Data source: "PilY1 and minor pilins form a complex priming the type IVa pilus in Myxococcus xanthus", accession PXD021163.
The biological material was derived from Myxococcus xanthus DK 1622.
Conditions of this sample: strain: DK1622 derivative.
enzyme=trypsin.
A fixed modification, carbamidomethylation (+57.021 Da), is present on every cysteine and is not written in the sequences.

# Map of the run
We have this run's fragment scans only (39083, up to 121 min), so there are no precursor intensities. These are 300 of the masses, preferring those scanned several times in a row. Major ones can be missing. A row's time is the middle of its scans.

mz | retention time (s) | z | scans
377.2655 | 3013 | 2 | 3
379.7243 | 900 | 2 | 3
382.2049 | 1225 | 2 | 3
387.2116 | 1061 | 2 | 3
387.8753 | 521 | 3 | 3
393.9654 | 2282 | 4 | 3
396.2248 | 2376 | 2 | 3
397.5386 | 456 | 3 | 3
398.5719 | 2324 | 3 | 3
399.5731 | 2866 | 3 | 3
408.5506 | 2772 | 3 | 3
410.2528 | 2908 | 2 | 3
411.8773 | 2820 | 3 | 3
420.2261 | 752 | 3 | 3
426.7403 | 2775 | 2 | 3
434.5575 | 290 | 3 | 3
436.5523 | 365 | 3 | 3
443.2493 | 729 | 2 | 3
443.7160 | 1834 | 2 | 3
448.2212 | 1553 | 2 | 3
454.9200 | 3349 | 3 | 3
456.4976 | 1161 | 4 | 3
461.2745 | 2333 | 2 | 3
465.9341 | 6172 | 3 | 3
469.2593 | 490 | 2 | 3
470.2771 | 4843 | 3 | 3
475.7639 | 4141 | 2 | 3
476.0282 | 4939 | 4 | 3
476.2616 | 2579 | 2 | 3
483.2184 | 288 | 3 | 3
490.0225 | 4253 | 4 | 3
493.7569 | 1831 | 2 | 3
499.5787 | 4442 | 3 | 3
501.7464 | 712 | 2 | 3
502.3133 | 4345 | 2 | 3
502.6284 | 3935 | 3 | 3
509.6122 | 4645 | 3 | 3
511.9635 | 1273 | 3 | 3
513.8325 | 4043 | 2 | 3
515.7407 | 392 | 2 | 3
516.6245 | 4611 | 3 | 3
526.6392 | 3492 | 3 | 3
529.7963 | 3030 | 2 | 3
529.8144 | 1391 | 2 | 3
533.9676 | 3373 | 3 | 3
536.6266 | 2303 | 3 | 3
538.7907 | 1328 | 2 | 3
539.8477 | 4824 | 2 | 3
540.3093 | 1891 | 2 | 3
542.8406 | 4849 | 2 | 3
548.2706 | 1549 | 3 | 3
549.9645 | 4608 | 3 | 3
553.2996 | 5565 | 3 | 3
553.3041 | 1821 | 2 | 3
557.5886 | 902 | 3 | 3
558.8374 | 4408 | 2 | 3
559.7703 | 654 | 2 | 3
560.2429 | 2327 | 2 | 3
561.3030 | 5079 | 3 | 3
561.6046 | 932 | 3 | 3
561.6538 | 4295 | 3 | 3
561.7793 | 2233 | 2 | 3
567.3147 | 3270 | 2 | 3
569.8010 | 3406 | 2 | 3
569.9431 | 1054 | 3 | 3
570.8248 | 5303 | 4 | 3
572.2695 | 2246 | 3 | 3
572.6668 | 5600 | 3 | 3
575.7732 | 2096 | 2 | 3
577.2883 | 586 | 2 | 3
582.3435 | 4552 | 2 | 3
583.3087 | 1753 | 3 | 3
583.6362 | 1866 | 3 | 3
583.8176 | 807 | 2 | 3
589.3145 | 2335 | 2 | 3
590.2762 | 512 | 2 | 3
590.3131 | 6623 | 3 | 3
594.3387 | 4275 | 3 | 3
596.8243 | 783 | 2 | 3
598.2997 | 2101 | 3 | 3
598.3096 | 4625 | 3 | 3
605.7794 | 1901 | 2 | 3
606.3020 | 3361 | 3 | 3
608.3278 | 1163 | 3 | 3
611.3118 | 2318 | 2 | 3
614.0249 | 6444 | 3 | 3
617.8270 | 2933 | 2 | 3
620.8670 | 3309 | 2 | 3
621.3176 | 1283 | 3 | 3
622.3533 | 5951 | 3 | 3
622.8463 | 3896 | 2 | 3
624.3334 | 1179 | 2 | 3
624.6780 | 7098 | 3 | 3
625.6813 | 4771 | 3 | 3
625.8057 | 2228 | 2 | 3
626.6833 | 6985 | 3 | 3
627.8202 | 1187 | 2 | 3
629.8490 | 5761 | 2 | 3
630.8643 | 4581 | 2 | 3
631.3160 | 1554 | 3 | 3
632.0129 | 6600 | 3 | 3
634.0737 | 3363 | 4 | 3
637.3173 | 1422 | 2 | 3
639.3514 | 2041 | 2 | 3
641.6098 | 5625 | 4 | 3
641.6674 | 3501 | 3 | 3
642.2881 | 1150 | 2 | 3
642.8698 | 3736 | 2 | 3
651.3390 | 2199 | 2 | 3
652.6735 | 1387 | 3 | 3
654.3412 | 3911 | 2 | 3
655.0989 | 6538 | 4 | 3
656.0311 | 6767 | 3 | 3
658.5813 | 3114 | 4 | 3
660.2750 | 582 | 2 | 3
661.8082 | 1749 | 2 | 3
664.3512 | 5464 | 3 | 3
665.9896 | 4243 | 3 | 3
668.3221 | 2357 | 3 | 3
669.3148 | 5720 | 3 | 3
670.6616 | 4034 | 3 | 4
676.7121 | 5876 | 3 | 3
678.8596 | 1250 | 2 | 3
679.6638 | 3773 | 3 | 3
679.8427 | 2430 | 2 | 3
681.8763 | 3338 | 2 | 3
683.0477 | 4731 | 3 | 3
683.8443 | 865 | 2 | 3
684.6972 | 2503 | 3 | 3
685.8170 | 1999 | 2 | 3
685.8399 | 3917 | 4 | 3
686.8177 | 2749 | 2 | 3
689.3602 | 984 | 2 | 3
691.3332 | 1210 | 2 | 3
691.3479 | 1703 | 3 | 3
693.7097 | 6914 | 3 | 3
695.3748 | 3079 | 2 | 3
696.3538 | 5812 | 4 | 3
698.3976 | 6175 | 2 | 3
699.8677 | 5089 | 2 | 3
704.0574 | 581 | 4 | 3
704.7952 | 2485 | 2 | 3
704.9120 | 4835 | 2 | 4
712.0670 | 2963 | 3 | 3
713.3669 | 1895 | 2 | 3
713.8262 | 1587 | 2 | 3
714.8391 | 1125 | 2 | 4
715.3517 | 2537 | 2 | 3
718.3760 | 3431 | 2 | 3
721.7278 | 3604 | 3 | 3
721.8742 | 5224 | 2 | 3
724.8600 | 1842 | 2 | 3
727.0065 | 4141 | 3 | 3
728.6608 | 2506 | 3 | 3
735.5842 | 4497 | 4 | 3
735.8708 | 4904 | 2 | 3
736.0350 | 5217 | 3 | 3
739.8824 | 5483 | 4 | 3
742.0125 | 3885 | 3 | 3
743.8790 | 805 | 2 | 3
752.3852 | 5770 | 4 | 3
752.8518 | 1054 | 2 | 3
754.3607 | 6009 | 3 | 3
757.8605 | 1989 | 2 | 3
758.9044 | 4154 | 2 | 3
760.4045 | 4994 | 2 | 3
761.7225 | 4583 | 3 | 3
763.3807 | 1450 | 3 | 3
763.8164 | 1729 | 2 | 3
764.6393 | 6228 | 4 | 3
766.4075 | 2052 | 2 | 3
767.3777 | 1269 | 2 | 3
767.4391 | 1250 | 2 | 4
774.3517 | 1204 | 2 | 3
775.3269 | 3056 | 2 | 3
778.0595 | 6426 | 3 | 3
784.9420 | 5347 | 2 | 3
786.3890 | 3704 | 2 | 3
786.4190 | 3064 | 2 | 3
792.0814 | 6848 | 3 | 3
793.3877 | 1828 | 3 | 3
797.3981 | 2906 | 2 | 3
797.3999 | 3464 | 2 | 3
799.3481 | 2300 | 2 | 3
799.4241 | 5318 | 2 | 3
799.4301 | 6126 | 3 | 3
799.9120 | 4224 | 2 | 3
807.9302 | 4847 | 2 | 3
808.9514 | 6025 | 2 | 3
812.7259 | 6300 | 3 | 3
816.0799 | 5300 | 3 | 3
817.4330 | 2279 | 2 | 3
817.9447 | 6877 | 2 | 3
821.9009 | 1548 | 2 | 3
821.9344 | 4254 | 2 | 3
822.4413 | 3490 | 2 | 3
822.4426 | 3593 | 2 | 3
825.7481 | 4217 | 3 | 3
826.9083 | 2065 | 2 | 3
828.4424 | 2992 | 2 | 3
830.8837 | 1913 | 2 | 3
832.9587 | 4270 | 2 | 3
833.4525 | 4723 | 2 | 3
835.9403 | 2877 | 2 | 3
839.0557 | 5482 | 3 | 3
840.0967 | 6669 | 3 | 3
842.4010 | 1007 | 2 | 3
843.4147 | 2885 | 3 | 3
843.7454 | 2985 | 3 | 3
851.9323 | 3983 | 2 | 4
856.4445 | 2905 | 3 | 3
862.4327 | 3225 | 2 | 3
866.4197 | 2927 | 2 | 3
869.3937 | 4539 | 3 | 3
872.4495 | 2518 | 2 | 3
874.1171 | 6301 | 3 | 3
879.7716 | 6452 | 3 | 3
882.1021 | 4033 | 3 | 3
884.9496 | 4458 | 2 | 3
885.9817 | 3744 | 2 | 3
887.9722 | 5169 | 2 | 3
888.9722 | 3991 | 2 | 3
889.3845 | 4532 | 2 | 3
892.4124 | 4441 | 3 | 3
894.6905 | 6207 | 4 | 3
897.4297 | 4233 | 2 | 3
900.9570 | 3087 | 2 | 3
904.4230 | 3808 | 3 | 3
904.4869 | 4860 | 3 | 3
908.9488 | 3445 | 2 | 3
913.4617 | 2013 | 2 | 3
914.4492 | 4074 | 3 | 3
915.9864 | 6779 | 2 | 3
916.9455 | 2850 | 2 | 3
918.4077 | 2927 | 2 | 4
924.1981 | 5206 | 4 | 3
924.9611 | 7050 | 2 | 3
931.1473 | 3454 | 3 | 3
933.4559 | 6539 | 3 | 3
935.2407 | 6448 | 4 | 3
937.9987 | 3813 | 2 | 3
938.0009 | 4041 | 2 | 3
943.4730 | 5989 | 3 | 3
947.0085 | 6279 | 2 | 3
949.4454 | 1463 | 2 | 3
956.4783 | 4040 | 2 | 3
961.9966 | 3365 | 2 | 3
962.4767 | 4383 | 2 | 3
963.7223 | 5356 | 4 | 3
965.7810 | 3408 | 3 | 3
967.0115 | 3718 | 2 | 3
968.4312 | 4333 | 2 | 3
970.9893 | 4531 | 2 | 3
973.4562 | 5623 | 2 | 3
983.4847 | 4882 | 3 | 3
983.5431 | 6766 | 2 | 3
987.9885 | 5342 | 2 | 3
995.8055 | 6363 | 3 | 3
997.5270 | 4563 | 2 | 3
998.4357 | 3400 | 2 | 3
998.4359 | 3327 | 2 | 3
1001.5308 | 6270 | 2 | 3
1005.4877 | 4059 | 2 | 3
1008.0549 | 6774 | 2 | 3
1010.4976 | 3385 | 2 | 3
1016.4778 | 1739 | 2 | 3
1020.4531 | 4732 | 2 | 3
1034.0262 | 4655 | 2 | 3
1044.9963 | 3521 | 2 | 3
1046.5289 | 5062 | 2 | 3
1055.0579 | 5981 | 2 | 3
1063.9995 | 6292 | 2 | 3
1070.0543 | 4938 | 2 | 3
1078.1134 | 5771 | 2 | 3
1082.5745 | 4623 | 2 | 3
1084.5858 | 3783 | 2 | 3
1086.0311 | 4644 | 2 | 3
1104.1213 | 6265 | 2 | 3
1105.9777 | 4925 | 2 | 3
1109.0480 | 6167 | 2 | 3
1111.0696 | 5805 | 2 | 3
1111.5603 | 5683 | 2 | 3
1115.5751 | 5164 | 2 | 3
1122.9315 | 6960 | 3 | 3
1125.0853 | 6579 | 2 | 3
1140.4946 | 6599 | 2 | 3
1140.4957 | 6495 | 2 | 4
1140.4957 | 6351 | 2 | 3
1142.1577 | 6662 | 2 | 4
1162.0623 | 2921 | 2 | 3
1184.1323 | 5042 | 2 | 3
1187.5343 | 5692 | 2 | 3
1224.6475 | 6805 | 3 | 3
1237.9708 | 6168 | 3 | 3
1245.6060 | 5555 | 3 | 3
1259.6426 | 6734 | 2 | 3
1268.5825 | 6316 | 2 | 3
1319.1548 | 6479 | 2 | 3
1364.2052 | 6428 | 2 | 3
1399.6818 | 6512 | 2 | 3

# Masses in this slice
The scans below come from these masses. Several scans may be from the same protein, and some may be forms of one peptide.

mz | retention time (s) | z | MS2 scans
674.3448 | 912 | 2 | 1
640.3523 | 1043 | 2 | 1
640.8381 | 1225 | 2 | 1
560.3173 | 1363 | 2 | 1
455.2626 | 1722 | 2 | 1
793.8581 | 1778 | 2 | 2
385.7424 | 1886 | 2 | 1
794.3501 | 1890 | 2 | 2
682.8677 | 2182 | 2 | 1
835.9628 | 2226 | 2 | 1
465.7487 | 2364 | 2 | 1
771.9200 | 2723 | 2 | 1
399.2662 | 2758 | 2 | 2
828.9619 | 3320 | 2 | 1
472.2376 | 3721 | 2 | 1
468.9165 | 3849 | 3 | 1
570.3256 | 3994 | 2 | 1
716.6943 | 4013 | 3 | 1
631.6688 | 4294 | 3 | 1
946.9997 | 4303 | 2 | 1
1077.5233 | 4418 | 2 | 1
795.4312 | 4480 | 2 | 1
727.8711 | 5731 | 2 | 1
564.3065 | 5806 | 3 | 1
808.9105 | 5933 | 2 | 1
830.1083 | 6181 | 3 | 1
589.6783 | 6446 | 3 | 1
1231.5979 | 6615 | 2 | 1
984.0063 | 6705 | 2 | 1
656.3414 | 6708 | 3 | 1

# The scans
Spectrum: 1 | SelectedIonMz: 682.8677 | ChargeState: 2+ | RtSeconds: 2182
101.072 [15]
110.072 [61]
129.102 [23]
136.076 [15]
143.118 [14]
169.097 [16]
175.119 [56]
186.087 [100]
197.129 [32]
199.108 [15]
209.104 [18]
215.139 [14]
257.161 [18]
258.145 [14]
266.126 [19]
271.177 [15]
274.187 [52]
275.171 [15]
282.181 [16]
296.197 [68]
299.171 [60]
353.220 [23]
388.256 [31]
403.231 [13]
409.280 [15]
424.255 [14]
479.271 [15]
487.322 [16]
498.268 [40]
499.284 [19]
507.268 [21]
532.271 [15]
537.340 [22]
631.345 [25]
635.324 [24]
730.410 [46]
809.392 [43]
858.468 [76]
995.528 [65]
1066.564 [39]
Peptide: ANIAHQVVEEVR
Estimated probability: 99%
From: Chromosome partitioning protein ParA (parA, Q1CVJ3)
Interpreted peaks: 101.072 -> immonium Q | 110.072 -> immonium H | 175.119 -> y1 | 186.087 -> b2 | 209.104 -> AH internal | 257.161 -> y2-NH3 | 266.126 -> HQ internal | 271.177 -> a3 | 274.187 -> y2 | 299.171 -> b3 | 403.231 -> y3 | 479.271 -> a5 | 498.268 -> y8^2+ | 507.268 -> b5 | 532.271 -> y4 | 631.345 -> y5 | 635.324 -> b6 | 730.410 -> y6 | 858.468 -> y7 | 995.528 -> y8 | 1066.564 -> y9

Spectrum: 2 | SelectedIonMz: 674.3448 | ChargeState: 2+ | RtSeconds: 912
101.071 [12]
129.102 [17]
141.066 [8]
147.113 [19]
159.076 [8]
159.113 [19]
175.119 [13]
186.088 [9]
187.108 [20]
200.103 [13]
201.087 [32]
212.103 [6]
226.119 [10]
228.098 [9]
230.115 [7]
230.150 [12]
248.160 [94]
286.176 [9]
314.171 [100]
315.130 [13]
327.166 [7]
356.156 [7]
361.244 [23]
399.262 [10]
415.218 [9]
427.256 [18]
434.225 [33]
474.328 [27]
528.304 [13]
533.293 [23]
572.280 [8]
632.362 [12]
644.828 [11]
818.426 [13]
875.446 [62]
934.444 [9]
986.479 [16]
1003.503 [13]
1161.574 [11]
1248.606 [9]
Peptide: VSGTQGGEVVGETK
Estimated probability: 99%
From: Macroglobulin domain-containing protein (MXAN_0812, Q1DE48)
Interpreted peaks: 101.071 -> immonium Q | 129.102 -> y1-H2O | 141.066 -> GT-H2O internal | 147.113 -> y1 | 159.076 -> GT internal | 159.113 -> a2 | 186.088 -> QG internal | 187.108 -> b2 | 212.103 -> TQ-H2O internal | 226.119 -> b3-H2O | 230.115 -> TQ internal | 230.150 -> y2-H2O | 248.160 -> y2 | 327.166 -> b4-H2O | 434.225 -> y4 | 533.293 -> y5 | 572.280 -> y12-H2O^2+ | 632.362 -> y6 | 818.426 -> y8 | 875.446 -> y9 | 986.479 -> y10-NH3 | 1003.503 -> y10 | 1161.574 -> y12 | 1248.606 -> y13

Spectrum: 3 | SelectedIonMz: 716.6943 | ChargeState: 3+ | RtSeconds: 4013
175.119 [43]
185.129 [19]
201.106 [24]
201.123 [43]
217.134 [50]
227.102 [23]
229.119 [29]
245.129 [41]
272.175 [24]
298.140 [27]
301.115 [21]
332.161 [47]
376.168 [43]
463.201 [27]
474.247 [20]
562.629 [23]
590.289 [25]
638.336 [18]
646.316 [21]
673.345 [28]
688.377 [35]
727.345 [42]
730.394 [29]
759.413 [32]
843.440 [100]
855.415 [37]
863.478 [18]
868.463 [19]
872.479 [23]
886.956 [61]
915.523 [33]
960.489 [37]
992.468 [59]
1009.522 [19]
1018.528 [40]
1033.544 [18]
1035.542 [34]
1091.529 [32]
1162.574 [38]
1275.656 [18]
Peptide: MPFSPEALLAVHQHSSGSPR
Estimated probability: 99%
From: General secretion pathway protein A (MXAN_5765, Q1D0C1)
Interpreted peaks: 175.119 -> y1 | 185.129 -> AL internal | 201.106 -> a2 | 217.134 -> PF-CO internal | 227.102 -> PE internal | 245.129 -> PF internal | 272.175 -> y2 | 298.140 -> PEA internal | 332.161 -> PFS internal | 376.168 -> b3 | 463.201 -> b4 | 590.289 -> y6 | 638.336 -> y12^2+ | 727.345 -> y7 | 730.394 -> y14^2+ | 843.440 -> y16^2+ | 855.415 -> y8 | 886.956 -> y17^2+ | 960.489 -> y18^2+ | 992.468 -> y9 | 1091.529 -> y10 | 1162.574 -> y11 | 1275.656 -> y12

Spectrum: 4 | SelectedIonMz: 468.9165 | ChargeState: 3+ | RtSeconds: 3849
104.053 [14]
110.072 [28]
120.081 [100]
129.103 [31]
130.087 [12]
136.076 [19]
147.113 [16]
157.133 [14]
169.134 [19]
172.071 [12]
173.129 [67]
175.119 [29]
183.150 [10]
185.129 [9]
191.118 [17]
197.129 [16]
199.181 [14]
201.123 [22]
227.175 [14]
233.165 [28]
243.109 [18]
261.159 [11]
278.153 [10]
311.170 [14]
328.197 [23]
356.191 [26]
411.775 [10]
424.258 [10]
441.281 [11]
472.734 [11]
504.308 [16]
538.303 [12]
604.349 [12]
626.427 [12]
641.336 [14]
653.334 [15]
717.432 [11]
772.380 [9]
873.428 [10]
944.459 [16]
Peptide: SLFLATMSHEIR
Estimated probability: 99%
From: Sensory/regulatory protein RpfC (MXAN_2317, Q1D9Y6)
Interpreted peaks: 104.053 -> immonium M | 110.072 -> immonium H | 120.081 -> immonium F | 157.133 -> LA-CO internal | 173.129 -> a2 | 175.119 -> y1 | 185.129 -> LA internal | 201.123 -> b2 | 233.165 -> LF-CO internal | 261.159 -> LF internal | 472.734 -> y8^2+ | 641.336 -> y5 | 772.380 -> y6 | 873.428 -> y7 | 944.459 -> y8

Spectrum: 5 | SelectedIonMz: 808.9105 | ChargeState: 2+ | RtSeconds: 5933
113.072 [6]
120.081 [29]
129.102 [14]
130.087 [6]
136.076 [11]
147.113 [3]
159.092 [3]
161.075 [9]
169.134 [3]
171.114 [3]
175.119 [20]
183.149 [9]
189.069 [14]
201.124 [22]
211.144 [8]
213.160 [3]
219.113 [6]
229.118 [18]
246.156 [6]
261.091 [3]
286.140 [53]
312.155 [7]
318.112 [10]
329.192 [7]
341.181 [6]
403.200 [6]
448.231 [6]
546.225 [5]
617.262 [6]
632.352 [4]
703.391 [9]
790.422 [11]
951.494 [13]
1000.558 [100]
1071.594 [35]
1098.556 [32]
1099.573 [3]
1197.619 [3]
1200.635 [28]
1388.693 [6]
Peptide: DLGMEAPLSAALSWR
Estimated probability: 99%
From: Macroglobulin domain-containing protein (MXAN_0812, Q1DE48)
Interpreted peaks: 159.092 -> immonium W | 161.075 -> GM-CO internal | 171.114 -> LG internal | 175.119 -> y1 | 183.149 -> PL-CO internal | 189.069 -> GM internal | 201.124 -> a2 | 211.144 -> PL internal | 229.118 -> b2 | 261.091 -> ME internal | 286.140 -> b3 | 318.112 -> GME internal | 448.231 -> y3 | 546.225 -> b5 | 617.262 -> b6 | 632.352 -> y5 | 703.391 -> y6 | 790.422 -> y7 | 1000.558 -> y9 | 1071.594 -> y10 | 1200.635 -> y11 | 1388.693 -> y13

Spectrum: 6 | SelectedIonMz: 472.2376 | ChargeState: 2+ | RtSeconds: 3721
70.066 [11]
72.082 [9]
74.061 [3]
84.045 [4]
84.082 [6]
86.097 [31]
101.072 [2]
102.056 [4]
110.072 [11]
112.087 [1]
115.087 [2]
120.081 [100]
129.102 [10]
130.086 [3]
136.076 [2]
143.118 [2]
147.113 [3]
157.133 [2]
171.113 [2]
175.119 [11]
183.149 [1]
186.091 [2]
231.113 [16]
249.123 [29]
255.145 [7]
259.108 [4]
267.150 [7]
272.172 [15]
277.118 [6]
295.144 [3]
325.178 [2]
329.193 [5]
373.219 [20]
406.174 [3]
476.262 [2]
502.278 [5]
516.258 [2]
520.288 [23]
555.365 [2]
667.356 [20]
Peptide: EFFFTPR
Estimated probability: 99%
From: Uncharacterized protein (MXAN_4211, Q1D4N7)
Interpreted peaks: 70.066 -> immonium P | 74.061 -> immonium T | 84.045 -> immonium E-H2O | 102.056 -> a1 | 112.087 -> immonium R-NH3 | 120.081 -> immonium F | 175.119 -> y1 | 249.123 -> a2 | 255.145 -> y2-NH3 | 259.108 -> b2-H2O | 267.150 -> FF-CO internal | 272.172 -> y2 | 277.118 -> b2 | 295.144 -> FF internal | 325.178 -> y5-H2O^2+ | 373.219 -> y3 | 406.174 -> b3-H2O | 502.278 -> y4-H2O | 520.288 -> y4 | 667.356 -> y5

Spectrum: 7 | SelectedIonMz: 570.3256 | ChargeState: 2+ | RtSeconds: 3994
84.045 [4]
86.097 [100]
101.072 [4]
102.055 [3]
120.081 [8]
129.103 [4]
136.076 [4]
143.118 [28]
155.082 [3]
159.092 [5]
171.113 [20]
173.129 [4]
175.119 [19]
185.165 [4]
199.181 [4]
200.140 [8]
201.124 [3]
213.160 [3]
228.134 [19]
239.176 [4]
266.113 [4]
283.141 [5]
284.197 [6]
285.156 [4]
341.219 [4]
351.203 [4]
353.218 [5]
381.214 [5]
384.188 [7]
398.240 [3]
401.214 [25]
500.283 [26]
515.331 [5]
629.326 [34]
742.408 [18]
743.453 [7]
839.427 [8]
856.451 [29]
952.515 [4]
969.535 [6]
Peptide: GLLNLEVPER
Estimated probability: 99%
From: General secretion pathway protein A (MXAN_5765, Q1D0C1)
Interpreted peaks: 84.045 -> immonium E-H2O | 86.097 -> immonium L/I | 102.055 -> immonium E | 143.118 -> a2 | 171.113 -> b2 | 175.119 -> y1 | 200.140 -> LN-CO internal | 228.134 -> LN internal | 284.197 -> b3 | 341.219 -> LLN internal | 381.214 -> b4-NH3 | 384.188 -> y3-NH3 | 398.240 -> b4 | 401.214 -> y3 | 500.283 -> y4 | 629.326 -> y5 | 742.408 -> y6 | 839.427 -> y7-NH3 | 856.451 -> y7 | 952.515 -> y8-NH3 | 969.535 -> y8

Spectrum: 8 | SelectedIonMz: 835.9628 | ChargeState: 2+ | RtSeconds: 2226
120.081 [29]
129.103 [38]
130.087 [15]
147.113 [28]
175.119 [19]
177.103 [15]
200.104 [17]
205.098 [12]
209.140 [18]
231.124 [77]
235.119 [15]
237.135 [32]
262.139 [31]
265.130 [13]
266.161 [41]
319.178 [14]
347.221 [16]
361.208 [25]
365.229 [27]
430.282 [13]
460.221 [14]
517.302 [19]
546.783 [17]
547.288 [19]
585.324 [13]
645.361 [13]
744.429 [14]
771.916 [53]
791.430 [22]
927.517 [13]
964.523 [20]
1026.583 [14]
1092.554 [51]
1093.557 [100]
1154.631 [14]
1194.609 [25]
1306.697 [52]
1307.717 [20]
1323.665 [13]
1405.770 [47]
Peptide: KHVGYTLQVQGVVDK
Estimated probability: 99%
From: Uncharacterized protein (MXAN_4211, Q1D4N7)
Interpreted peaks: 129.103 -> y1-H2O | 130.087 -> y1-NH3 | 147.113 -> y1 | 209.140 -> HV-CO internal | 237.135 -> HV internal | 262.139 -> y2 | 266.161 -> b2 | 347.221 -> b3-H2O | 361.208 -> y3 | 365.229 -> b3 | 517.302 -> y5 | 585.324 -> b5 | 645.361 -> y6 | 744.429 -> y7 | 771.916 -> y14^2+ | 927.517 -> b8 | 1026.583 -> b9 | 1154.631 -> b10 | 1194.609 -> b11-NH3 | 1306.697 -> y12 | 1405.770 -> y13

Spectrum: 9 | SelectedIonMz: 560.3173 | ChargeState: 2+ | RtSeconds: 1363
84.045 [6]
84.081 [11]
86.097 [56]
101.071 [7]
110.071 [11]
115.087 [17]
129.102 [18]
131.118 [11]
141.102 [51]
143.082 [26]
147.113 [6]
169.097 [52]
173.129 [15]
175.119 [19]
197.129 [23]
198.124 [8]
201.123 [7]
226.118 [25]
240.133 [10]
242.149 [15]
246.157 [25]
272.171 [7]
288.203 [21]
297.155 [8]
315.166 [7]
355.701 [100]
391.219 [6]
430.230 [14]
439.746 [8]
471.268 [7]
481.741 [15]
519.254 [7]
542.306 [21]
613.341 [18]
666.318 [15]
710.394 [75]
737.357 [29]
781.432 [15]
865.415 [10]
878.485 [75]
Peptide: AAVPAPAAAQPR
Estimated probability: 90%
Interpreted peaks: 84.045 -> immonium Q-NH3 | 101.071 -> immonium Q | 115.087 -> a2 | 141.102 -> PA-CO internal | 143.082 -> b2 | 169.097 -> PA internal | 175.119 -> y1 | 197.129 -> VP internal | 198.124 -> QP-CO internal | 226.118 -> QP internal | 240.133 -> APA internal | 242.149 -> b3 | 272.171 -> y2 | 297.155 -> AQP internal | 355.701 -> y7^2+ | 391.219 -> y8^2+ | 439.746 -> y9^2+ | 471.268 -> y4 | 542.306 -> y5 | 613.341 -> y6 | 710.394 -> y7 | 781.432 -> y8 | 878.485 -> y9

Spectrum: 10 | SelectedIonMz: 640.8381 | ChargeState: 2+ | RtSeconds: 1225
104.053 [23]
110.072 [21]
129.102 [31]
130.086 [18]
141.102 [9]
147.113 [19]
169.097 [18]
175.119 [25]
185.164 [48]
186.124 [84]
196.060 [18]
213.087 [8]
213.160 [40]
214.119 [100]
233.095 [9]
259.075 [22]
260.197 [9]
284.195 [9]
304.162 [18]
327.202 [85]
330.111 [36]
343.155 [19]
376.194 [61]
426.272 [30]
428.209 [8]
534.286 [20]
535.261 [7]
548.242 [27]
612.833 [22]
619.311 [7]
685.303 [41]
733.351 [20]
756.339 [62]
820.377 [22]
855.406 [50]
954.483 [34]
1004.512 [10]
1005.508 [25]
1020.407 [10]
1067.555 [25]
Peptide: NVLVVAHGN(deam)SNR
Estimated probability: 95%
From: 2,3-bisphosphoglycerate-dependent phosphoglycerate mutase (gpmA, Q1D101)
Interpreted peaks: 110.072 -> immonium H | 175.119 -> y1 | 185.164 -> VL-CO internal | 186.124 -> a2 | 213.160 -> VL internal | 214.119 -> b2 | 327.202 -> b3 | 343.155 -> y6^2+ | 376.194 -> y3 | 426.272 -> b4 | 428.209 -> y8^2+ | 534.286 -> y10^2+ | 548.242 -> y5 | 685.303 -> y6 | 756.339 -> y7 | 855.406 -> y8 | 954.483 -> y9 | 1067.555 -> y10

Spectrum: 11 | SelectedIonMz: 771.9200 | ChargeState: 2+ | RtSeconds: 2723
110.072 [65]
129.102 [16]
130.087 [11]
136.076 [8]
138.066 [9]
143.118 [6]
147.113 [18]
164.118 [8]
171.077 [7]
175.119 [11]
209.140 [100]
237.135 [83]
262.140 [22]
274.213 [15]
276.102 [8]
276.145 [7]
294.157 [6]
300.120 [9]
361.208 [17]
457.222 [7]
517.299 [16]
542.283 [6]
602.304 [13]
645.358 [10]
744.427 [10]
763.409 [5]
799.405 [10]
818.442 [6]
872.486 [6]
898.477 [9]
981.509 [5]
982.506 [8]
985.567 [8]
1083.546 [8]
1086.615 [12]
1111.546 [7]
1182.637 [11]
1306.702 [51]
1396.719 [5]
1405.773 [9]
Compared with scan 8, this peptide measures about 128.09 Da lighter. Shared peaks include that scan's y1, y2, y3, y5, y6, y7, y12 and y13. Shifted by that mass: scan 8's b9 to 898.477 (b8 here).
Peptide: HVGYTLQVQGVVDK
Estimated probability: 99%
From: Uncharacterized protein (MXAN_4211, Q1D4N7)
Interpreted peaks: 110.072 -> immonium H | 129.102 -> y1-H2O | 130.087 -> y1-NH3 | 136.076 -> immonium Y | 147.113 -> y1 | 209.140 -> a2 | 237.135 -> b2 | 262.140 -> y2 | 276.145 -> b3-H2O | 294.157 -> b3 | 361.208 -> y3 | 457.222 -> b4 | 517.299 -> y5 | 542.283 -> b10^2+ | 645.358 -> y6 | 744.427 -> y7 | 763.409 -> parent-NH3^2+ | 799.405 -> b7 | 872.486 -> y8 | 898.477 -> b8 | 985.567 -> y9 | 1086.615 -> y10 | 1182.637 -> b11 | 1306.702 -> y12 | 1396.719 -> b13 | 1405.773 -> y13

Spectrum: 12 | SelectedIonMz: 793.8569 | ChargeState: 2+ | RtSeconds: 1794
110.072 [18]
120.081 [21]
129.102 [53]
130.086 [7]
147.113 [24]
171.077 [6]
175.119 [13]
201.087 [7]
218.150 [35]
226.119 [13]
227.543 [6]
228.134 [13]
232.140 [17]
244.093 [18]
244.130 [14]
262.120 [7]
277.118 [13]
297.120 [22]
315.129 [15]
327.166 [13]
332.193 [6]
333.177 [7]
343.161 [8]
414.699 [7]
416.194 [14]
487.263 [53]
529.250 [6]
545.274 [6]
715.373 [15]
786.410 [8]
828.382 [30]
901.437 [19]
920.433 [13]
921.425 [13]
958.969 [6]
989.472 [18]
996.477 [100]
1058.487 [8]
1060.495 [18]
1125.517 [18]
Peptide: EANFEPAPEDGPGTR
Estimated probability: 99%
From: Uncharacterized protein (MXAN_4211, Q1D4N7)
Interpreted peaks: 120.081 -> immonium F | 175.119 -> y1 | 201.087 -> b2 | 262.120 -> NF internal | 277.118 -> FE internal | 297.120 -> b3-H2O | 315.129 -> b3 | 414.699 -> y8^2+ | 487.263 -> y5 | 828.382 -> y8 | 996.477 -> y10 | 1125.517 -> y11

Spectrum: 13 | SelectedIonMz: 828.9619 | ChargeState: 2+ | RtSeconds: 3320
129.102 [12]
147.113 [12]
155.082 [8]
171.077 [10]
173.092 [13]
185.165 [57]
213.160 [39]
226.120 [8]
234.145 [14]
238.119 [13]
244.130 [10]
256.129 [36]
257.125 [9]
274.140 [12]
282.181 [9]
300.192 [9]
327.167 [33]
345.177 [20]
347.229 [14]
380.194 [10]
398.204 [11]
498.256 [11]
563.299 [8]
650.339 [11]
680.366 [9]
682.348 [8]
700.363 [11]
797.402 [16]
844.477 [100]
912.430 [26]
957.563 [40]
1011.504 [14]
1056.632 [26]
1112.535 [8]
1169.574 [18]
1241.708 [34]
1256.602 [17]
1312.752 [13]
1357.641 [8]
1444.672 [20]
Peptide: ATTAAGQVLPGTELTVK
Estimated probability: 99%
From: Macroglobulin domain-containing protein (MXAN_0812, Q1DE48)
Interpreted peaks: 129.102 -> y1-H2O | 147.113 -> y1 | 155.082 -> b2-H2O | 173.092 -> b2 | 226.120 -> TAA-H2O internal | 244.130 -> TAA internal | 256.129 -> b3-H2O | 257.125 -> AGQ internal | 274.140 -> b3 | 327.167 -> b4-H2O | 345.177 -> b4 | 347.229 -> y3 | 398.204 -> b5-H2O | 498.256 -> PGTEL internal | 682.348 -> b8-H2O | 700.363 -> b8 | 844.477 -> y8 | 957.563 -> y9 | 1056.632 -> y10 | 1241.708 -> y12 | 1312.752 -> y13
Apparently also in the isolation window: VLSTSGTVDFSSEISK (2+), giving 213.160 -> b2 | 234.145 -> y2 | 300.192 -> b3 | 563.299 -> y5 | 650.339 -> y6 | 797.402 -> y7 | 912.430 -> y8 | 1011.504 -> y9 | 1169.574 -> y11 | 1256.602 -> y12 | 1357.641 -> y13 | 1444.672 -> y14

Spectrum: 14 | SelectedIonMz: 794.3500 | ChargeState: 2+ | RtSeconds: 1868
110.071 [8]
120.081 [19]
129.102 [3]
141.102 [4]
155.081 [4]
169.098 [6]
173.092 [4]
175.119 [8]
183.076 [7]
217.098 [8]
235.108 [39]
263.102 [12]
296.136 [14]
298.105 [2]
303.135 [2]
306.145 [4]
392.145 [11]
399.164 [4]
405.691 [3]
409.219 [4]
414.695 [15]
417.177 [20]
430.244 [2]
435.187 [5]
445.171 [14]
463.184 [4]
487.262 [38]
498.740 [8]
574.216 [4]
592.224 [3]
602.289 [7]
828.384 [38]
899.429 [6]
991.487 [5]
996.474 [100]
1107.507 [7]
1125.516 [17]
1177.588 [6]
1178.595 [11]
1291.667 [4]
Relative to scan 12, the neutral mass is about 0.99 Da heavier. Recurring here: scan 12's y1, y5, y8, y8^2+, y10 and y11.
Peptide: EAN(deam)FEPAPEDGPGTR
Estimated probability: 98%
From: Uncharacterized protein (MXAN_4211, Q1D4N7)
Interpreted peaks: 120.081 -> immonium F | 141.102 -> PA-CO internal | 155.081 -> GP internal | 169.098 -> PA internal | 173.092 -> a2 | 175.119 -> y1 | 183.076 -> b2-H2O | 235.108 -> N(deam)F-CO internal | 263.102 -> N(deam)F internal | 298.105 -> b3-H2O | 392.145 -> N(deam)FE internal | 405.691 -> y8-H2O^2+ | 414.695 -> y8^2+ | 430.244 -> y4 | 435.187 -> a4 | 445.171 -> b4-H2O | 463.184 -> b4 | 487.262 -> y5 | 498.740 -> y10^2+ | 574.216 -> b5-H2O | 592.224 -> b5 | 602.289 -> y6 | 828.384 -> y8 | 899.429 -> y9 | 996.474 -> y10 | 1107.507 -> y11-H2O | 1125.516 -> y11

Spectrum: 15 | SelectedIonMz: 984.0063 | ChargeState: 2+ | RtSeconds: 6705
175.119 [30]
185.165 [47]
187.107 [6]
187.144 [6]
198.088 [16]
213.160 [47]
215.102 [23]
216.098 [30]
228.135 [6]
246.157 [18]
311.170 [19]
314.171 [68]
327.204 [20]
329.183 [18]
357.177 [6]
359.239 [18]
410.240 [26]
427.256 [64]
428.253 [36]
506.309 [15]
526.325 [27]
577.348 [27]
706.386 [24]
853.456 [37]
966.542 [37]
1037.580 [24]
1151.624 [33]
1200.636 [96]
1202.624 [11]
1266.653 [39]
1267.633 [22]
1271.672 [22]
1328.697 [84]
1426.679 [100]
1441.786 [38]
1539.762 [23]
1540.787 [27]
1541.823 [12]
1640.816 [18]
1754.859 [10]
Peptide: VINTLCDNALFEAFLAR
Estimated probability: 99%
From: General secretion pathway protein A (MXAN_5765, Q1D0C1)
Interpreted peaks: 175.119 -> y1 | 185.165 -> a2 | 198.088 -> NT-H2O internal | 213.160 -> b2 | 216.098 -> NT internal | 228.135 -> IN internal | 246.157 -> y2 | 311.170 -> INT-H2O internal | 327.204 -> b3 | 329.183 -> INT internal | 359.239 -> y3 | 410.240 -> b4-H2O | 428.253 -> b4 | 506.309 -> y4 | 577.348 -> y5 | 706.386 -> y6 | 853.456 -> y7 | 966.542 -> y8 | 1037.580 -> y9 | 1151.624 -> y10 | 1266.653 -> y11 | 1426.679 -> y12 | 1539.762 -> y13 | 1640.816 -> y14 | 1754.859 -> y15

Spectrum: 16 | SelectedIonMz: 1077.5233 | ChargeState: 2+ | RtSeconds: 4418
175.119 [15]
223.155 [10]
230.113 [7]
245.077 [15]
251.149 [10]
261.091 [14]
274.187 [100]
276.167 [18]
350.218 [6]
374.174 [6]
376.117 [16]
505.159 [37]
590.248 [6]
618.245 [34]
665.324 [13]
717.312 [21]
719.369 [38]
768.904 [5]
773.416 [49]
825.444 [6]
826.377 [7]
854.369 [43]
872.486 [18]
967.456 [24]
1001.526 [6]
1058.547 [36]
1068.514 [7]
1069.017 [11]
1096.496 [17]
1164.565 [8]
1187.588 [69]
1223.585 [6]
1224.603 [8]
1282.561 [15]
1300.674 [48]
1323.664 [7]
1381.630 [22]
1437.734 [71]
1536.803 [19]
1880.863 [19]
Peptide: DEMELVHIEGEVPTSVDVR
Estimated probability: 99%
From: Uncharacterized protein (MXAN_4211, Q1D4N7)
Interpreted peaks: 175.119 -> y1 | 223.155 -> HI-CO internal | 245.077 -> b2 | 251.149 -> HI internal | 261.091 -> EM internal | 274.187 -> y2 | 350.218 -> LVH internal | 374.174 -> MEL internal | 376.117 -> b3 | 505.159 -> b4 | 590.248 -> a5 | 618.245 -> b5 | 717.312 -> b6 | 719.369 -> y13^2+ | 768.904 -> y14^2+ | 773.416 -> y7 | 825.444 -> y15^2+ | 826.377 -> a7 | 854.369 -> b7 | 872.486 -> y8 | 967.456 -> b8 | 1001.526 -> y9 | 1058.547 -> y10 | 1068.514 -> parent-H2O^2+ | 1069.017 -> parent-NH3^2+ | 1096.496 -> b9 | 1187.588 -> y11 | 1282.561 -> b11 | 1300.674 -> y12 | 1381.630 -> b12 | 1437.734 -> y13 | 1536.803 -> y14 | 1880.863 -> b17

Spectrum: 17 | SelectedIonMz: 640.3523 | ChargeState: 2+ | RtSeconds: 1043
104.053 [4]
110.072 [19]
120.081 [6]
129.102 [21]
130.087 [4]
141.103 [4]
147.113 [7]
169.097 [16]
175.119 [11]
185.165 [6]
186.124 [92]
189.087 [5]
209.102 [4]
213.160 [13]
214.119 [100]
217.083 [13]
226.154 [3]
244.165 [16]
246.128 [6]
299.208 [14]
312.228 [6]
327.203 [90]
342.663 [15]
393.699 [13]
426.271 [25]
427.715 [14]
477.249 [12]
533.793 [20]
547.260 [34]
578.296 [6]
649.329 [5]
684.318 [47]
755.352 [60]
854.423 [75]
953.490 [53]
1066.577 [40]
Relative to scan 10, this peptide measures about 0.97 Da lighter. Shared peaks include scan 10's b2, b3, b4 and y1. Shifted by that mass, divided by the ion's charge: that scan's y5 to 547.260, y6 to 684.318, y6^2+ to 342.663, y7 to 755.352, y8 to 854.423.
Peptide: NVLVVAHGNSNR
Estimated probability: 90%
From: 2,3-bisphosphoglycerate-dependent phosphoglycerate mutase (gpmA, Q1D101)
Interpreted peaks: 110.072 -> immonium H | 175.119 -> y1 | 185.165 -> VL-CO internal | 186.124 -> a2 | 209.102 -> AH internal | 213.160 -> VL internal | 214.119 -> b2 | 299.208 -> a3 | 312.228 -> VLV internal | 327.203 -> b3 | 342.663 -> y6^2+ | 426.271 -> b4 | 427.715 -> y8^2+ | 477.249 -> y9^2+ | 533.793 -> y10^2+ | 547.260 -> y5 | 684.318 -> y6 | 755.352 -> y7 | 854.423 -> y8 | 953.490 -> y9 | 1066.577 -> y10

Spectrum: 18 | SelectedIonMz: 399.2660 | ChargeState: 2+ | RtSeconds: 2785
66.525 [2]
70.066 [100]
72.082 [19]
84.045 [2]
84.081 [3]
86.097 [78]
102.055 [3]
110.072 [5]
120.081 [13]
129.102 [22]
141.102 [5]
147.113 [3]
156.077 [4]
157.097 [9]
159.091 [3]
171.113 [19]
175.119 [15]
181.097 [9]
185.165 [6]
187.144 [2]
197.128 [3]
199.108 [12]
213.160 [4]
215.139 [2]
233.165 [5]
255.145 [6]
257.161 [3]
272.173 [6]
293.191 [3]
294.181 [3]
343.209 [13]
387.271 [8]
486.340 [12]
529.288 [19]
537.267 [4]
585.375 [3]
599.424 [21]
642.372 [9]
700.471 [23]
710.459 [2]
Peptide: PTLVLVR
Estimated probability: 99%
From: 2,3-bisphosphoglycerate-dependent phosphoglycerate mutase (gpmA, Q1D101)
Interpreted peaks: 70.066 -> immonium P | 72.082 -> immonium V | 86.097 -> immonium L/I | 171.113 -> a2 | 175.119 -> y1 | 181.097 -> b2-H2O | 185.165 -> LV-CO internal | 187.144 -> TL-CO internal | 197.128 -> TL-H2O internal | 199.108 -> b2 | 213.160 -> LV internal | 215.139 -> TL internal | 257.161 -> y2-NH3 | 294.181 -> b3-H2O | 387.271 -> y3 | 486.340 -> y4 | 599.424 -> y5 | 700.471 -> y6

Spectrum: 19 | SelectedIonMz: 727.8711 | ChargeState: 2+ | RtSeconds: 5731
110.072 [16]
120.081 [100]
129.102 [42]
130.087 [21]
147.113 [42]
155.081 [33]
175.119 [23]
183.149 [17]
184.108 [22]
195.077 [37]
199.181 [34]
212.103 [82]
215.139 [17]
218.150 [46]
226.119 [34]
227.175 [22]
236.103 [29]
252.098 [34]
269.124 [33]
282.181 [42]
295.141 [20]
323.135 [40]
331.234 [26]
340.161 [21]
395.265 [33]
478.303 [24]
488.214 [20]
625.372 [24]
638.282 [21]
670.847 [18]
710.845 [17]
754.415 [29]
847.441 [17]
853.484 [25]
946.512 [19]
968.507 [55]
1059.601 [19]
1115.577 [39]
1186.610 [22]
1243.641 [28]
Peptide: NPGAFDVEFFLAK
Estimated probability: 99%
From: Uncharacterized protein (MXAN_4211, Q1D4N7)
Interpreted peaks: 120.081 -> immonium F | 129.102 -> y1-H2O | 130.087 -> y1-NH3 | 147.113 -> y1 | 155.081 -> PG internal | 184.108 -> a2 | 195.077 -> b2-NH3 | 212.103 -> b2 | 218.150 -> y2 | 226.119 -> PGA internal | 252.098 -> b3-NH3 | 269.124 -> b3 | 323.135 -> b4-NH3 | 331.234 -> y3 | 340.161 -> b4 | 478.303 -> y4 | 488.214 -> PGAFD internal | 625.372 -> y5 | 670.847 -> y12^2+ | 754.415 -> y6 | 853.484 -> y7 | 968.507 -> y8 | 1115.577 -> y9 | 1186.610 -> y10 | 1243.641 -> y11

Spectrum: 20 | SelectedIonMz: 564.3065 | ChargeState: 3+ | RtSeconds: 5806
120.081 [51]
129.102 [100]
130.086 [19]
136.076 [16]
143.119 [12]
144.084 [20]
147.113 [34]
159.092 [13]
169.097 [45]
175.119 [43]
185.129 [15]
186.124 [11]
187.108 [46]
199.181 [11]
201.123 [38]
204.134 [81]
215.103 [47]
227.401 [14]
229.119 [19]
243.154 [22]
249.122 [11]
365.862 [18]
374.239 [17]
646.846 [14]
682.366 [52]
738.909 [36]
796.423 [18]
Peptide: VDLAEIDRYLEGLGK
Estimated probability: 99%
From: General secretion pathway protein A (MXAN_5765, Q1D0C1)
Interpreted peaks: 129.102 -> y1-H2O | 130.086 -> y1-NH3 | 136.076 -> immonium Y | 147.113 -> y1 | 185.129 -> LA internal | 186.124 -> y2-H2O | 187.108 -> a2 | 201.123 -> DL-CO internal | 204.134 -> y2 | 215.103 -> b2 | 229.119 -> DL internal | 374.239 -> y4 | 646.846 -> y11^2+ | 682.366 -> y12^2+ | 738.909 -> y13^2+ | 796.423 -> y14^2+

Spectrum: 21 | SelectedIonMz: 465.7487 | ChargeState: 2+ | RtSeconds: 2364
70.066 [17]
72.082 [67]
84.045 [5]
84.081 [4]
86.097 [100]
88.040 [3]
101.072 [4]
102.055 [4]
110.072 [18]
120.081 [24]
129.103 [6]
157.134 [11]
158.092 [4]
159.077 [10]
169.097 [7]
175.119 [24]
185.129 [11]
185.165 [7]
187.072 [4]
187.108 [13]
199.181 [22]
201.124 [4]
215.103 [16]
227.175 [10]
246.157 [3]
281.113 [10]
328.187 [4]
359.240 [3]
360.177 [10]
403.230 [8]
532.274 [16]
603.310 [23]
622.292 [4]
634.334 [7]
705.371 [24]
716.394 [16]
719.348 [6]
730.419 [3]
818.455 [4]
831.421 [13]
Peptide: VDLAEIDR
Estimated probability: 99%
From: General secretion pathway protein A (MXAN_5765, Q1D0C1)
Interpreted peaks: 72.082 -> immonium V | 84.045 -> immonium E-H2O | 86.097 -> immonium L/I | 88.040 -> immonium D | 102.055 -> immonium E | 157.134 -> LA-CO internal | 158.092 -> y1-NH3 | 175.119 -> y1 | 185.129 -> LA internal | 187.108 -> a2 | 215.103 -> b2 | 328.187 -> b3 | 403.230 -> y3 | 532.274 -> y4 | 603.310 -> y5 | 716.394 -> y6 | 831.421 -> y7

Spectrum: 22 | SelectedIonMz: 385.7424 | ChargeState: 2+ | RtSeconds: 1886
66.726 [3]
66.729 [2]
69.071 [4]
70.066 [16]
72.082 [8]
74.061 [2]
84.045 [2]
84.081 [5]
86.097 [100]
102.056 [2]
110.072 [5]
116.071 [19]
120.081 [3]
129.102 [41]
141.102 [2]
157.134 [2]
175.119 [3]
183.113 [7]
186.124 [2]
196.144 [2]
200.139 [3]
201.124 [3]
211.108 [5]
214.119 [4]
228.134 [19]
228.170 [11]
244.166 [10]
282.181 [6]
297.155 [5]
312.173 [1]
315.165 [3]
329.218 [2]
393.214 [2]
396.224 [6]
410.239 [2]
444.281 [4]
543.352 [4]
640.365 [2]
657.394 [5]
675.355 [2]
Peptide: INVTVKP
Estimated probability: 99%
From: Uncharacterized protein (MXAN_4211, Q1D4N7)
Interpreted peaks: 70.066 -> immonium P | 72.082 -> immonium V | 74.061 -> immonium T | 84.081 -> immonium K-NH3 | 86.097 -> immonium L/I | 116.071 -> y1 | 183.113 -> VT-H2O internal | 186.124 -> NV-CO internal | 200.139 -> a2 | 201.124 -> VT internal | 211.108 -> b2-NH3 | 214.119 -> NV internal | 228.134 -> b2 | 228.170 -> VK internal | 244.166 -> y2 | 297.155 -> NVT-H2O internal | 315.165 -> NVT internal | 329.218 -> TVK internal | 410.239 -> b4-H2O | 444.281 -> y4 | 543.352 -> y5 | 640.365 -> y6-NH3 | 657.394 -> y6

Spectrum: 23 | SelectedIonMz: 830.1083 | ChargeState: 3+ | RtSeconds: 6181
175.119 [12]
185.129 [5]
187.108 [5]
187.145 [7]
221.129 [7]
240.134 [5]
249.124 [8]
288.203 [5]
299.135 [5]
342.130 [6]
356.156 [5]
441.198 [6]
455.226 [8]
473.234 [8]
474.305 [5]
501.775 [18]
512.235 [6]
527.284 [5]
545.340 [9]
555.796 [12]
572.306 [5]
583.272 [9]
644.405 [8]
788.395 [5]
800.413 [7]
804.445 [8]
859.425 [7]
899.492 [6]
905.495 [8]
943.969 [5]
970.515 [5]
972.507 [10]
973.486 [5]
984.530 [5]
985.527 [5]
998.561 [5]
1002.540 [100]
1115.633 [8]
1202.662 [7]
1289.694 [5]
Peptide: VSASGAVLDVATGASSLPTCVASVLR
Estimated probability: 99%
From: Macroglobulin domain-containing protein (MXAN_0812, Q1DE48)
Interpreted peaks: 175.119 -> y1 | 187.108 -> b2 | 240.134 -> b3-H2O | 288.203 -> y2 | 455.226 -> b6-H2O | 473.234 -> b6 | 474.305 -> y4 | 501.775 -> y9^2+ | 545.340 -> y5 | 572.306 -> b7 | 644.405 -> y6 | 800.413 -> b9 | 804.445 -> y7 | 899.492 -> b10 | 905.495 -> y8 | 970.515 -> b11 | 984.530 -> y9-H2O | 985.527 -> y9-NH3 | 1002.540 -> y9 | 1115.633 -> y10 | 1202.662 -> y11 | 1289.694 -> y12

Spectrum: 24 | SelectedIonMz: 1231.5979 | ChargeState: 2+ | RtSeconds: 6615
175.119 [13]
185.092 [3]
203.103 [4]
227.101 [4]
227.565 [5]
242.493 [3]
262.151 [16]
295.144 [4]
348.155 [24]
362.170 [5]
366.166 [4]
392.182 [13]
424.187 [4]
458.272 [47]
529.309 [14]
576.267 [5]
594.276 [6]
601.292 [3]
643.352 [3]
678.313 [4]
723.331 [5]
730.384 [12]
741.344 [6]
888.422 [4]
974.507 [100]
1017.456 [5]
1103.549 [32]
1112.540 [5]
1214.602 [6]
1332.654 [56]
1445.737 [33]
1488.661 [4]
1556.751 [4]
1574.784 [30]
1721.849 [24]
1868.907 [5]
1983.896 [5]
Peptide: TTYLDFFELTQEPFSNAPVSR
Estimated probability: 99%
From: General secretion pathway protein A (MXAN_5765, Q1D0C1)
Interpreted peaks: 175.119 -> y1 | 185.092 -> b2-H2O | 203.103 -> b2 | 227.101 -> EP internal | 262.151 -> y2 | 295.144 -> FF internal | 348.155 -> b3-H2O | 366.166 -> b3 | 392.182 -> YLD internal | 424.187 -> FFE internal | 458.272 -> y4 | 529.309 -> y5 | 576.267 -> b5-H2O | 594.276 -> b5 | 643.352 -> y6 | 723.331 -> b6-H2O | 730.384 -> y7 | 741.344 -> b6 | 888.422 -> b7 | 974.507 -> y9 | 1017.456 -> b8 | 1103.549 -> y10 | 1332.654 -> y12 | 1445.737 -> y13 | 1574.784 -> y14 | 1721.849 -> y15 | 1868.907 -> y16

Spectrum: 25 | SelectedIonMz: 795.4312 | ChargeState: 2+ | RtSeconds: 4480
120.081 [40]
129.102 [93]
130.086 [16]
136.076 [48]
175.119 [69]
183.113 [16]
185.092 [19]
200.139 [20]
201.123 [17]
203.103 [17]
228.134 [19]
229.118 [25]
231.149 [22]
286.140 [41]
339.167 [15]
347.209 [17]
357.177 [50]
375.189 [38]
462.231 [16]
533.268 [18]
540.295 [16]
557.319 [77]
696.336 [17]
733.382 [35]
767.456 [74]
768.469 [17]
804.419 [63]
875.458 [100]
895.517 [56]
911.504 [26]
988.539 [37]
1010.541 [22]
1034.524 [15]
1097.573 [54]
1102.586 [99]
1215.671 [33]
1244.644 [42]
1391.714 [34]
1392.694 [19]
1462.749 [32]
Peptide: TTTAINLAASLASAER
Estimated probability: 99%
From: Chromosome partitioning protein ParA (parA, Q1CVJ3)
Interpreted peaks: 175.119 -> y1 | 183.113 -> SL-H2O internal | 185.092 -> b2-H2O | 200.139 -> IN-CO internal | 201.123 -> SL internal | 203.103 -> b2 | 228.134 -> IN internal | 286.140 -> b3-H2O | 357.177 -> b4-H2O | 375.189 -> b4 | 462.231 -> y4 | 533.268 -> y5 | 733.382 -> y7 | 804.419 -> y8 | 875.458 -> y9 | 988.539 -> y10 | 1102.586 -> y11 | 1215.671 -> b13

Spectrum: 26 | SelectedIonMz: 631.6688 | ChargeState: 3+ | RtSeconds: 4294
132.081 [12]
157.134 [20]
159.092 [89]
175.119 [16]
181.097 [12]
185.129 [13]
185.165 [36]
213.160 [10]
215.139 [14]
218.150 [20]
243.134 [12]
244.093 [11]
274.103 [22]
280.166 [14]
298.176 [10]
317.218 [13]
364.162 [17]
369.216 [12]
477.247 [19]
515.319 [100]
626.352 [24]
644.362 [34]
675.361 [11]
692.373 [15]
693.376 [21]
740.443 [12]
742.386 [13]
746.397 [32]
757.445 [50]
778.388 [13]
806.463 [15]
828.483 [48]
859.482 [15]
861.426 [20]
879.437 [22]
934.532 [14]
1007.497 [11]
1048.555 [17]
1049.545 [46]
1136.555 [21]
Peptide: LPEHPGFTWAIEPTVAK
Estimated probability: 99%
From: Uncharacterized protein (MXAN_4211, Q1D4N7)
Interpreted peaks: 157.134 -> AI-CO internal | 159.092 -> immonium W | 185.129 -> AI internal | 215.139 -> IE-CO internal | 218.150 -> y2 | 243.134 -> IE internal | 280.166 -> PTV-H2O internal | 298.176 -> PTV internal | 317.218 -> y3 | 364.162 -> PEH internal | 369.216 -> PTVA internal | 477.247 -> b4 | 515.319 -> y5 | 626.352 -> y6-H2O | 644.362 -> y6 | 757.445 -> y7 | 778.388 -> b7 | 828.483 -> y8 | 861.426 -> b8-H2O | 879.437 -> b8 | 1136.555 -> b10

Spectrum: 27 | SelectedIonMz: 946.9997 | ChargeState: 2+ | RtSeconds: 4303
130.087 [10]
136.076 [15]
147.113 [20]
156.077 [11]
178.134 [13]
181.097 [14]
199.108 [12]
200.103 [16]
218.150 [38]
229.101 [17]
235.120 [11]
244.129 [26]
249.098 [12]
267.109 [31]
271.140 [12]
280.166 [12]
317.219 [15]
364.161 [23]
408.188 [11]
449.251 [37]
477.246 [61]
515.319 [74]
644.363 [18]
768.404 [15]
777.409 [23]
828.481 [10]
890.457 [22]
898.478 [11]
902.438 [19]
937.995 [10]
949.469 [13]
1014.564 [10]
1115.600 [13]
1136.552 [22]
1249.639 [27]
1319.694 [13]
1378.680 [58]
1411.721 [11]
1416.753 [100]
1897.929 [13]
The same neutral mass as scan 26, at another charge and at about the same time. Shared peaks include scan 26's b4, b10, y2, y3, y5, y6 and y8.
Peptide: LPEHPGFTWAIEPTVAK
Estimated probability: 99%
From: Uncharacterized protein (MXAN_4211, Q1D4N7)
Interpreted peaks: 130.087 -> y1-NH3 | 147.113 -> y1 | 181.097 -> PT-H2O internal | 199.108 -> PT internal | 218.150 -> y2 | 235.120 -> HP internal | 249.098 -> EH-H2O internal | 267.109 -> EH internal | 317.219 -> y3 | 364.161 -> PEH internal | 449.251 -> a4 | 477.246 -> b4 | 515.319 -> y5 | 644.363 -> y6 | 768.404 -> y14-H2O^2+ | 777.409 -> y14^2+ | 828.481 -> y8 | 890.457 -> y16^2+ | 937.995 -> parent-H2O^2+ | 1014.564 -> y9 | 1115.600 -> y10 | 1136.552 -> b10 | 1249.639 -> b11 | 1319.694 -> y12 | 1378.680 -> b12 | 1416.753 -> y13
Apparently also in the isolation window: AQAAGVPMITPSSTNPTVTDKGDYIFR (3+), giving 200.103 -> b2 | 271.140 -> b3 | 898.478 -> y7 | 1411.721 -> y12 | 1897.929 -> y17

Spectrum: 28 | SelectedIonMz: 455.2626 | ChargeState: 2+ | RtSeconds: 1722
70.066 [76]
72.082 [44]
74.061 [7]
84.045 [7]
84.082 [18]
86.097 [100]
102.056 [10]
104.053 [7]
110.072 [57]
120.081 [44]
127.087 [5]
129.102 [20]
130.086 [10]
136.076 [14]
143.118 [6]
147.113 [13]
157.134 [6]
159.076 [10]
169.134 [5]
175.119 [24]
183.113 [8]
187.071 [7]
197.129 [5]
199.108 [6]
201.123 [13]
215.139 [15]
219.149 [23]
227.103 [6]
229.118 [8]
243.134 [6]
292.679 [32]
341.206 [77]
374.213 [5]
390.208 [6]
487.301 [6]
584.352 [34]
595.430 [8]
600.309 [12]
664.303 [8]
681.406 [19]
Peptide: LDPPLAQR
Estimated probability: 98%
From: General secretion pathway protein A (MXAN_5765, Q1D0C1)
Interpreted peaks: 70.066 -> immonium P | 84.045 -> immonium Q-NH3 | 86.097 -> immonium L/I | 175.119 -> y1 | 201.123 -> a2 | 229.118 -> b2 | 292.679 -> y5^2+ | 341.206 -> y6^2+ | 374.213 -> y3 | 390.208 -> y7-NH3^2+ | 487.301 -> y4 | 584.352 -> y5 | 681.406 -> y6

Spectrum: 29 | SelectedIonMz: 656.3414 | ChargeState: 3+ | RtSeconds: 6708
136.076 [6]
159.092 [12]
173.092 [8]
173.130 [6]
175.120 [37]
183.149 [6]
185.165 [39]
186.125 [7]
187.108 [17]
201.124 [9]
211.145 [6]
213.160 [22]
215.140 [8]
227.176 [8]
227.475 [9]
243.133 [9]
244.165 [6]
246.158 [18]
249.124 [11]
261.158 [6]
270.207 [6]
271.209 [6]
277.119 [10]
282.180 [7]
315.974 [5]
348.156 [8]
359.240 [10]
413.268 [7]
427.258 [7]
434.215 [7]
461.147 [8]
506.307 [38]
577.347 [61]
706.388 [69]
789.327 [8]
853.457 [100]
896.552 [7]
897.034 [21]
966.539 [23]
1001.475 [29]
The same neutral mass as scan 15, in a different charge state and at about the same time. Shared peaks include that scan's y1, y2, y3, y4, y5, y6, y7 and y8.
Peptide: VINTLCDNALFEAFLAR
Estimated probability: 99%
From: General secretion pathway protein A (MXAN_5765, Q1D0C1)
Interpreted peaks: 175.120 -> y1 | 185.165 -> a2 | 213.160 -> b2 | 215.140 -> TL internal | 246.158 -> y2 | 249.124 -> FE-CO internal | 261.158 -> LF internal | 277.119 -> FE internal | 348.156 -> FEA internal | 359.240 -> y3 | 461.147 -> CDNA internal | 506.307 -> y4 | 577.347 -> y5 | 706.388 -> y6 | 853.457 -> y7 | 966.539 -> y8 | 1001.475 -> b9

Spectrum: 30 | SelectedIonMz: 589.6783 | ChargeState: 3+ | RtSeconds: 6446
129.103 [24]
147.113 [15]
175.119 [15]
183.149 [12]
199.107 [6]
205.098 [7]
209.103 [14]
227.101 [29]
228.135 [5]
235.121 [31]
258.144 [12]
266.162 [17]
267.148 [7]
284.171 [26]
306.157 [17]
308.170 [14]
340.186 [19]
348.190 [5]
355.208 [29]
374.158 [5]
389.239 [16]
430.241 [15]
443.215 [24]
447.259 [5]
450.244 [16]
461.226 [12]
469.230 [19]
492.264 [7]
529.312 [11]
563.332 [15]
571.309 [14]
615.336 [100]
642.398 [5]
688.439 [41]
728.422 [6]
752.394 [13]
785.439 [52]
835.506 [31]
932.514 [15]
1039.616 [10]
Peptide: KLISFVFFGLPEIEK
Estimated probability: 90%
From: General secretion pathway protein A (MXAN_5765, Q1D0C1)
Interpreted peaks: 129.103 -> y1-H2O | 147.113 -> y1 | 199.107 -> PE-CO internal | 205.098 -> FG internal | 227.101 -> PE internal | 258.144 -> y2-H2O | 308.170 -> y5^2+ | 340.186 -> LPE internal | 348.190 -> ISF internal | 389.239 -> y3 | 447.259 -> ISFV internal | 469.230 -> PEIE internal | 615.336 -> y5 | 688.439 -> b6 | 728.422 -> y6 | 785.439 -> y7 | 835.506 -> b7 | 932.514 -> y8

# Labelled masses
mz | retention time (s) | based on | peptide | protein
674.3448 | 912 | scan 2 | VSGTQGGEVVGETK | Macroglobulin domain-containing protein (Q1DE48)
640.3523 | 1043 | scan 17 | NVLVVAHGNSNR | gpmA
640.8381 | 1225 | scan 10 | NVLVVAHGN(deam)SNR | gpmA
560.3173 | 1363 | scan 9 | AAVPAPAAAQPR | -
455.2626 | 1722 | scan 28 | LDPPLAQR | General secretion pathway protein A (Q1D0C1)
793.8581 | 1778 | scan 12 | EANFEPAPEDGPGTR | Uncharacterized protein (Q1D4N7)
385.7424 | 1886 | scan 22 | INVTVKP | Uncharacterized protein (Q1D4N7)
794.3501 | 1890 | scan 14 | EAN(deam)FEPAPEDGPGTR | Uncharacterized protein (Q1D4N7)
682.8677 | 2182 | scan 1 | ANIAHQVVEEVR | parA
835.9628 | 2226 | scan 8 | KHVGYTLQVQGVVDK | Uncharacterized protein (Q1D4N7)
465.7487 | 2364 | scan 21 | VDLAEIDR | General secretion pathway protein A (Q1D0C1)
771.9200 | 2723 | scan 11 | HVGYTLQVQGVVDK | Uncharacterized protein (Q1D4N7)
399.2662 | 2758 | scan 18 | PTLVLVR | gpmA
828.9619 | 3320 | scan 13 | ATTAAGQVLPGTELTVK | Macroglobulin domain-containing protein (Q1DE48)
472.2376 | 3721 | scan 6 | EFFFTPR | Uncharacterized protein (Q1D4N7)
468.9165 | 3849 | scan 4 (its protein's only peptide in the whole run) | SLFLATMSHEIR | Sensory/regulatory protein RpfC (Q1D9Y6) (rests on one peptide)
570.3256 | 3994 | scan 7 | GLLNLEVPER | General secretion pathway protein A (Q1D0C1)
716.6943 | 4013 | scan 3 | MPFSPEALLAVHQHSSGSPR | General secretion pathway protein A (Q1D0C1)
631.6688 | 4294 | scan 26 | LPEHPGFTWAIEPTVAK | Uncharacterized protein (Q1D4N7)
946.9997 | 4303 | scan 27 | LPEHPGFTWAIEPTVAK | Uncharacterized protein (Q1D4N7)
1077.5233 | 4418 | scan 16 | DEMELVHIEGEVPTSVDVR | Uncharacterized protein (Q1D4N7)
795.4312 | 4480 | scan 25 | TTTAINLAASLASAER | parA
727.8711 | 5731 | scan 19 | NPGAFDVEFFLAK | Uncharacterized protein (Q1D4N7)
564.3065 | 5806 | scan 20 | VDLAEIDRYLEGLGK | General secretion pathway protein A (Q1D0C1)
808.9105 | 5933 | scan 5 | DLGMEAPLSAALSWR | Macroglobulin domain-containing protein (Q1DE48)
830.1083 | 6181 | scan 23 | VSASGAVLDVATGASSLPTCVASVLR | Macroglobulin domain-containing protein (Q1DE48)
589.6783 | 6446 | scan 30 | KLISFVFFGLPEIEK | General secretion pathway protein A (Q1D0C1)
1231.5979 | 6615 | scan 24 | TTYLDFFELTQEPFSNAPVSR | General secretion pathway protein A (Q1D0C1)
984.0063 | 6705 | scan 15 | VINTLCDNALFEAFLAR | General secretion pathway protein A (Q1D0C1)
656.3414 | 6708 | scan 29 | VINTLCDNALFEAFLAR | General secretion pathway protein A (Q1D0C1)

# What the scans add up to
- Scans 1 and 25: 2 peptides of Chromosome partitioning protein ParA (parA, Q1CVJ3). These scans cover residues 37-52 and 210-221 of its 283 residues.
- Scans 2, 5, 13 and 23: 4 peptides of Macroglobulin domain-containing protein (MXAN_0812, Q1DE48). These scans cover residues 412-428, 528-553, 611-625 and 704-717 of its 1034 residues.
- Scans 3, 7, 15, 20, 21, 24, 28, 29 and 30: 8 peptides of General secretion pathway protein A (MXAN_5765, Q1D0C1). These scans cover residues 2-22, 150-174, 178-185, 216-252 and 299-313 of its 314 residues.
- Scans 6, 8, 11, 12, 14, 16, 19, 22, 26 and 27: 8 peptides of Uncharacterized protein (MXAN_4211, Q1D4N7). These scans cover residues 317-331, 357-375, 384-400, 406-440 and 453-459 of its 459 residues.
- Scans 10, 17 and 18: 2 peptides of 2,3-bisphosphoglycerate-dependent phosphoglycerate mutase (gpmA, Q1D101). These scans cover residues 2-8 and 148-159 of its 202 residues.